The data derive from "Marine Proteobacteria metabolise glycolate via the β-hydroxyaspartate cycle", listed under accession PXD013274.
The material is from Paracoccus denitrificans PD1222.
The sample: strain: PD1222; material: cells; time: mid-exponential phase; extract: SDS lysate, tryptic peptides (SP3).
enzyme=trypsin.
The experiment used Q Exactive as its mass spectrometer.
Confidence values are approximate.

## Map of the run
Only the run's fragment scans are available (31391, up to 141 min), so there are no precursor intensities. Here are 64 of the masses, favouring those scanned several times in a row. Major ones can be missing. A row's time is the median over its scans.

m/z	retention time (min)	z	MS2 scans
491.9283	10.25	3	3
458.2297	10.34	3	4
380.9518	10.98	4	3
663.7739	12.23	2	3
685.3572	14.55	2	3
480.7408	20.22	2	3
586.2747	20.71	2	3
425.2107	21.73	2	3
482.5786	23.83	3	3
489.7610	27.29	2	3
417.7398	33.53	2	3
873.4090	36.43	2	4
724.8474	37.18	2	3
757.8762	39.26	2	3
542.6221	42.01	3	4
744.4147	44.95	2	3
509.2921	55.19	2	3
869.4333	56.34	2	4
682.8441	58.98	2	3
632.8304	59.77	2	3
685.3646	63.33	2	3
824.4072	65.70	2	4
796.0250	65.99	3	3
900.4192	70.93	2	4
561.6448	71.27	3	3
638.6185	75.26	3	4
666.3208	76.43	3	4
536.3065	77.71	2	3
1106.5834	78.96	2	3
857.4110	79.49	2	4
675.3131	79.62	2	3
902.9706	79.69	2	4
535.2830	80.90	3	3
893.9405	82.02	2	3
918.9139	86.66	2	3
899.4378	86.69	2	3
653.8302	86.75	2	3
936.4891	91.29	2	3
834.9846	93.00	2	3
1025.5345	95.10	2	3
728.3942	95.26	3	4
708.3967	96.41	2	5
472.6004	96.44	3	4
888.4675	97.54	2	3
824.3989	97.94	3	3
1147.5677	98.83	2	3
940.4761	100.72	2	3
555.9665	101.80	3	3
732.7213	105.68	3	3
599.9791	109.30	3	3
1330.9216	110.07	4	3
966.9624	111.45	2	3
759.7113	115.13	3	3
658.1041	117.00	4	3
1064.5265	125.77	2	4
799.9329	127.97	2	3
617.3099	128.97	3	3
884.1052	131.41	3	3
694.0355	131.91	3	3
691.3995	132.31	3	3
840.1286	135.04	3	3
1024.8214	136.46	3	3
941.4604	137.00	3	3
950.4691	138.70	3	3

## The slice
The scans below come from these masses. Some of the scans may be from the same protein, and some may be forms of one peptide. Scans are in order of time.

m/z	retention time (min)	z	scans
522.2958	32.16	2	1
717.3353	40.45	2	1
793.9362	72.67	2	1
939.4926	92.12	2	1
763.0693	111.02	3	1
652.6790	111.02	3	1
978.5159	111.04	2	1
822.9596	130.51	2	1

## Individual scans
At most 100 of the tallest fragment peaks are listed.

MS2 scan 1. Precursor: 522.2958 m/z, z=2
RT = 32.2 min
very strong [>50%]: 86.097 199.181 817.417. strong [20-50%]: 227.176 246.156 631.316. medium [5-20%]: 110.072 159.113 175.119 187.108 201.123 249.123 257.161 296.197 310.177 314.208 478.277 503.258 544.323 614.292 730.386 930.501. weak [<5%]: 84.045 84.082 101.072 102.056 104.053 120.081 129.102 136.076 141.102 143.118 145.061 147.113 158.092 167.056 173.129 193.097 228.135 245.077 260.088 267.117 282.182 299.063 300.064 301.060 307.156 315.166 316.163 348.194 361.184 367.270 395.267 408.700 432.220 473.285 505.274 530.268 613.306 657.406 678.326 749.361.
Best match: ILSVQAADAR
Assignment confidence: 99%
Could also be: none close
Protein: Putative uroporphyrinogen-III synthase (Pden_1997, A1B3J5)
Assigned peaks:
* 86.097 = immonium L/I
* 817.417 = y8
* 199.181 = a2
* 246.156 = y2
* 631.316 = y6
* 227.176 = b2
* 175.119 = y1
* 503.258 = y5
* 296.197 = b3-18
* 159.113 = int SV-28
* 730.386 = y7
* 314.208 = b3
* 187.108 = int SV
* 201.123 = int LS
* 930.501 = y9
* 614.292 = y6-17
* 432.220 = y4
* 101.072 = immonium Q
* 307.156 = y6-18(2+)
* 315.166 = int SVQ
* 173.129 = int LS-28
* 228.135 = int VQ
* 158.092 = y1-17
* 84.045 = immonium Q-17
* 395.267 = b4-18
* 613.306 = y6-18
* 361.184 = y3
* 316.163 = y6(2+)

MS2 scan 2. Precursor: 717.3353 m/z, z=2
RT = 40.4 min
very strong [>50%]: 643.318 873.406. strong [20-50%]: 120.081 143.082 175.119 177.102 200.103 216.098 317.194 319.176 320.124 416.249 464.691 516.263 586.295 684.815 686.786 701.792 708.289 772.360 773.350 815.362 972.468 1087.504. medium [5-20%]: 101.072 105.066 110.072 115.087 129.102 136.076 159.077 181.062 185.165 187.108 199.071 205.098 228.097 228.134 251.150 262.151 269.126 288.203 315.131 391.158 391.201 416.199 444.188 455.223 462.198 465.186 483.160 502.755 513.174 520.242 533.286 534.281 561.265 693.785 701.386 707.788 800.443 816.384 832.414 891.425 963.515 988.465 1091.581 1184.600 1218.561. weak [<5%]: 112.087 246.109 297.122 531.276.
Best match: AAGFDVTEGPGDAAR
Assignment confidence: 99%
Could also be: none close
Protein: Putative uroporphyrinogen-III synthase (Pden_1997, A1B3J5)
Assigned peaks:
* 873.406 = y9
* 643.318 = y7
* 1087.504 = y11
* 175.119 = y1
* 772.360 = y8
* 317.194 = y3
* 120.081 = immonium F
* 320.124 = int GFD
* 972.468 = y10
* 586.295 = y6
* 143.082 = b2
* 177.102 = int GF-28
* 200.103 = b3
* 773.350 = b8-18
* 462.198 = b5
* 115.087 = a2
* 205.098 = int GF
* 561.265 = b6
* 444.188 = b5-18
* 315.131 = int GDAA
* 112.087 = immonium R-17

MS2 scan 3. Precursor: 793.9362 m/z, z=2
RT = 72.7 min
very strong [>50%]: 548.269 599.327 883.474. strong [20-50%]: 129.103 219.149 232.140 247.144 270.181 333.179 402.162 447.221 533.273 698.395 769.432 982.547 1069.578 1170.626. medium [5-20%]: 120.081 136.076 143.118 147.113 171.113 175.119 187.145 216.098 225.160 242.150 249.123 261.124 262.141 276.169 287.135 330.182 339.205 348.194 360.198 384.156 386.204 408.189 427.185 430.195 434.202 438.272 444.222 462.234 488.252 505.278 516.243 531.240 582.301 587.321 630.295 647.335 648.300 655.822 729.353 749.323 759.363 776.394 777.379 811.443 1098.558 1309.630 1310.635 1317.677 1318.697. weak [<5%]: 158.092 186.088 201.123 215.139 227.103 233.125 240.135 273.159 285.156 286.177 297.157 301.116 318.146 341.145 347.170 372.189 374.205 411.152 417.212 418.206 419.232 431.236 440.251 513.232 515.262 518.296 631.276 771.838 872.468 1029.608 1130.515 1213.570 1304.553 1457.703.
Best match: GLVFTSVNAVPAAGAGR
Assignment confidence: 99%
Could also be: none close
Protein: Putative uroporphyrinogen-III synthase (Pden_1997, A1B3J5)
Assigned peaks:
* 599.327 = y7
* 883.474 = y10
* 1069.578 = y12
* 270.181 = b3
* 1170.626 = y13
* 232.140 = y2
* 698.395 = y8
* 769.432 = y9
* 982.547 = y11
* 171.113 = b2
* 175.119 = y1
* 120.081 = immonium F
* 348.194 = int VFT
* 1317.677 = y14
* 143.118 = a2
* 339.205 = int AVPA
* 360.198 = y4
* 587.321 = b6-18
* 582.301 = y7-17
* 330.182 = int VFT-18
* 297.157 = int PAAG
* 431.236 = y5
* 186.088 = int GAG
* 240.135 = int PAA
* 158.092 = y1-17
* 285.156 = int VNA
* 518.296 = b5
* 372.189 = int SVNA

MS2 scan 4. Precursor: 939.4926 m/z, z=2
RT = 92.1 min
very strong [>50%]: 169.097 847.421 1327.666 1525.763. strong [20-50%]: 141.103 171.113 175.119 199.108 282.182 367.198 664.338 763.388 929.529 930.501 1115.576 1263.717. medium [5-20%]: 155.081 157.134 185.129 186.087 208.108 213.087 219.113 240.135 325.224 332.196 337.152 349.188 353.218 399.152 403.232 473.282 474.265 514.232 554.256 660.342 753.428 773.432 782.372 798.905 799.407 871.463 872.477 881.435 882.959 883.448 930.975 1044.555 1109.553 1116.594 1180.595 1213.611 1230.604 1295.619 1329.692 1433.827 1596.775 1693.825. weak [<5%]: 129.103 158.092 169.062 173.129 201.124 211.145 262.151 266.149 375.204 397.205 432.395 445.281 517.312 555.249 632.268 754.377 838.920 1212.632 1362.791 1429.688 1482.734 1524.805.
Best match: IAPAPTPDADGVLWAVER
Assignment confidence: 99%
Could also be: none close
Protein: Putative uroporphyrinogen-III synthase (Pden_1997, A1B3J5)
Assigned peaks:
* 1327.666 = y12
* 1525.763 = y14
* 169.097 = int AP
* 847.421 = y16(2+)
* 763.388 = b8
* 664.338 = y12(2+)
* 282.182 = b3
* 199.108 = int PT
* 367.198 = int PAPT
* 141.103 = int AP-28
* 929.529 = y8
* 171.113 = int AV
* 930.501 = parent-18(2+)
* 175.119 = y1
* 1115.576 = y10
* 185.129 = b2
* 773.432 = y6
* 930.975 = parent-17(2+)
* 660.342 = y5
* 1596.775 = y15
* 325.224 = a4
* 1693.825 = y16
* 1230.604 = y11
* 353.218 = b4
* 240.135 = int APA
* 1044.555 = y9
* 213.087 = int PD
* 882.959 = y17(2+)
* 399.152 = int PDAD
* 157.134 = a2
* 474.265 = y4
* 798.905 = y15(2+)
* 403.232 = y3
* 838.920 = y16-17(2+)
* 158.092 = y1-17
* 754.377 = y14-18(2+)
* 266.149 = int PAP
Looks chimeric with: NAPGPFDAEVVLDYESR (2+), giving b2 186.087, y2 262.151, y4 554.256, y6 782.372, y7 881.435, y9 1109.553, y11 1295.619

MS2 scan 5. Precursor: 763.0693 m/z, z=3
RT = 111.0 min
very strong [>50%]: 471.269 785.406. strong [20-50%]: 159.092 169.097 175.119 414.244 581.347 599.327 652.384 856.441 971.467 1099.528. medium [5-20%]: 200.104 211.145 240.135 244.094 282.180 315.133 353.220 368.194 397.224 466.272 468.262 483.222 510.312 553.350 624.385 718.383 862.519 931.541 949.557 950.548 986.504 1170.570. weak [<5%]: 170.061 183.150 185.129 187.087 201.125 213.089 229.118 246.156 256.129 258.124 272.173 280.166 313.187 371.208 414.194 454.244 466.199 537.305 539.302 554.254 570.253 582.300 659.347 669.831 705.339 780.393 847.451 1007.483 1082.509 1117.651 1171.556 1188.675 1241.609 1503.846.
Best match: APLWLAPISPAAQDAWQGPAAR
Assignment confidence: 99%
Could also be: none close
Protein: Putative uroporphyrinogen-III synthase (Pden_1997, A1B3J5)
Assigned peaks:
* 471.269 = y5
* 785.406 = y7
* 599.327 = y6
* 159.092 = immonium W
* 652.384 = b6
* 971.467 = y9
* 581.347 = b5
* 414.244 = y4
* 856.441 = y8
* 169.097 = b2
* 175.119 = y1
* 1099.528 = y10
* 949.557 = b9
* 483.222 = int PAAQD
* 931.541 = b9-18
* 240.135 = int PAA
* 1170.570 = y11
* 315.133 = int AQD
* 397.224 = y4-17
* 510.312 = int PLWL
* 862.519 = b8
* 244.094 = int QD
* 211.145 = int PL
* 468.262 = b4
* 200.104 = int AQ
* 553.350 = a5
* 624.385 = a6
* 282.180 = b3
* 368.194 = int PAAQ
* 201.125 = int IS
* 371.208 = int WLA
* 1117.651 = b11
* 582.300 = y6-17
* 256.129 = int SPA
* 1188.675 = b12
* 246.156 = y2
* 669.831 = y13(2+)
* 537.305 = int PISPAA
* 258.124 = int AW
* 183.150 = int PL-28
* 1082.509 = y10-17
* 185.129 = int LA
* 1241.609 = y12
* 454.244 = y5-17
* 554.254 = int PAAQDA

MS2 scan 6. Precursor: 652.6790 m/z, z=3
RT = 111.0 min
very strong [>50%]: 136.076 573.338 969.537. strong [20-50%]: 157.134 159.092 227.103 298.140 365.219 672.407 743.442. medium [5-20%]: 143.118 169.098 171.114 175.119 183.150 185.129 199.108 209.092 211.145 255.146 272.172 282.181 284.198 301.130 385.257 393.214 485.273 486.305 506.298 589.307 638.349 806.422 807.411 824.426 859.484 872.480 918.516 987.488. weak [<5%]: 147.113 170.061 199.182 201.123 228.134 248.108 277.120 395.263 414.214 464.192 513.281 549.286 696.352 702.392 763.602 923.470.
Best match: EPAILNWYPEAVSTIPR
Assignment confidence: 99%
Could also be: none close
Protein: Uncharacterized protein (Pden_0111, A1AY84)
Assigned peaks:
* 136.076 = immonium Y
* 969.537 = y9
* 573.338 = y5
* 159.092 = immonium W
* 227.103 = b2
* 743.442 = y7
* 672.407 = y6
* 298.140 = b3
* 157.134 = int AI-28
* 393.214 = b4-18
* 485.273 = y9(2+)
* 872.480 = y8
* 175.119 = y1
* 272.172 = y2
* 255.146 = y2-17
* 486.305 = y4
* 987.488 = b8
* 199.108 = a2
* 807.411 = b7-17
* 824.426 = b7
* 506.298 = b5-18
* 171.114 = int AV
* 385.257 = y3
* 143.118 = int AV-28
* 806.422 = b7-18
* 183.150 = int IP-28
* 638.349 = b6
* 185.129 = int AI
* 169.098 = int PA
* 209.092 = b2-18
* 211.145 = int IP
* 282.181 = int PAI
* 301.130 = int NW
* 228.134 = int LN
* 464.192 = int NWY
* 414.214 = int LNW
* 395.263 = int PAIL

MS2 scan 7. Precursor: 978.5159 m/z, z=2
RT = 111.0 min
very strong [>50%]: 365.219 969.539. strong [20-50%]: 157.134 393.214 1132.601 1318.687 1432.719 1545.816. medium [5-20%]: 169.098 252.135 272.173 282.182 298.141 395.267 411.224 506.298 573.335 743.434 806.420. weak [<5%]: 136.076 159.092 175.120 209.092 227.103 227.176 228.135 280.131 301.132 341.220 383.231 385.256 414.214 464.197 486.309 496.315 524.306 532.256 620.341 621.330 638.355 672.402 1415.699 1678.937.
Same neutral mass as scan 6, at another charge and at about the same time. Shared peaks include that scan's y1, y2, y3, y4, y5, y6, y7 and y9.
Best match: EPAILNWYPEAVSTIPR
Assignment confidence: 99%
Could also be: none close
Protein: Uncharacterized protein (Pden_0111, A1AY84)
Assigned peaks:
* 969.539 = y9
* 1132.601 = y10
* 1432.719 = y12
* 393.214 = b4-18
* 1318.687 = y11
* 1545.816 = y13
* 272.173 = y2
* 298.141 = b3
* 506.298 = b5-18
* 806.420 = b7-18
* 411.224 = b4
* 169.098 = int PA
* 573.335 = y5
* 282.182 = int PAI
* 743.434 = y7
* 395.267 = int PAIL
* 385.256 = y3
* 209.092 = b2-18
* 496.315 = a5
* 524.306 = b5
* 227.103 = b2
* 136.076 = immonium Y
* 621.330 = b6-17
* 620.341 = b6-18
* 228.135 = int LN
* 486.309 = y4
* 301.132 = int NW
* 1415.699 = y12-17
* 464.197 = int NWY
* 638.355 = b6
* 159.092 = immonium W
* 175.120 = y1
* 383.231 = a4
* 227.176 = int IL
* 672.402 = y6
* 414.214 = int LNW
* 341.220 = int ILN
* 280.131 = b3-18

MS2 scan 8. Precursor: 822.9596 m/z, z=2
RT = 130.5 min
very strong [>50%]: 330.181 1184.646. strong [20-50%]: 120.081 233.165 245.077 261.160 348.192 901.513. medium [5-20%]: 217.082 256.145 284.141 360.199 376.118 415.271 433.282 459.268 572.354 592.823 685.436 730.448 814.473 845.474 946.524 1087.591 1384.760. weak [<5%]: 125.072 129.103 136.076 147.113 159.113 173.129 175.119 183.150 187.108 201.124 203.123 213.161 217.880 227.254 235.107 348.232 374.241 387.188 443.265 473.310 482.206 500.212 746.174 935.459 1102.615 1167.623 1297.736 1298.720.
Best match: LFSLPWSEILVGQR
Assignment confidence: 99%
Could also be: none close
Protein: Uncharacterized protein (Pden_0111, A1AY84)
Assigned peaks:
* 1184.646 = y10
* 330.181 = b3-18
* 348.192 = b3
* 261.160 = b2
* 120.081 = immonium F
* 233.165 = a2
* 901.513 = y8
* 360.199 = y3
* 1384.760 = y12
* 592.823 = y10(2+)
* 284.141 = int PW
* 1087.591 = y9
* 572.354 = y5
* 256.145 = int PW-28
* 685.436 = y6
* 217.082 = int SE
* 814.473 = y7
* 459.268 = y4
* 175.119 = y1
* 443.265 = b4-18
* 201.124 = int SL
* 500.212 = int PWSE
* 235.107 = int FS
* 1297.736 = y11
* 173.129 = int SL-28
* 213.161 = int LV
* 1167.623 = y10-17

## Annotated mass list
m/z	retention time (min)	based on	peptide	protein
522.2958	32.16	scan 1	ILSVQAADAR	Putative uroporphyrinogen-III synthase (A1B3J5)
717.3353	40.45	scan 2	AAGFDVTEGPGDAAR	Putative uroporphyrinogen-III synthase (A1B3J5)
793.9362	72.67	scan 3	GLVFTSVNAVPAAGAGR	Putative uroporphyrinogen-III synthase (A1B3J5)
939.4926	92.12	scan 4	IAPAPTPDADGVLWAVER	Putative uroporphyrinogen-III synthase (A1B3J5)
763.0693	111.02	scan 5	APLWLAPISPAAQDAWQGPAAR	Putative uroporphyrinogen-III synthase (A1B3J5)
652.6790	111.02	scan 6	EPAILNWYPEAVSTIPR	Uncharacterized protein (A1AY84)
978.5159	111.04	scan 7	EPAILNWYPEAVSTIPR	Uncharacterized protein (A1AY84)
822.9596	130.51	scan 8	LFSLPWSEILVGQR	Uncharacterized protein (A1AY84)

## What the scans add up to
- Scans 1, 2, 3, 4 and 5: 5 peptides of Putative uroporphyrinogen-III synthase (Pden_1997, A1B3J5). These scans cover residues 55-71, 88-102 and 167-216 of its 224 residues.
- Scans 6, 7 and 8: 2 peptides of Uncharacterized protein (Pden_0111, A1AY84). These scans cover residues 98-111 and 129-145 of its 301 residues.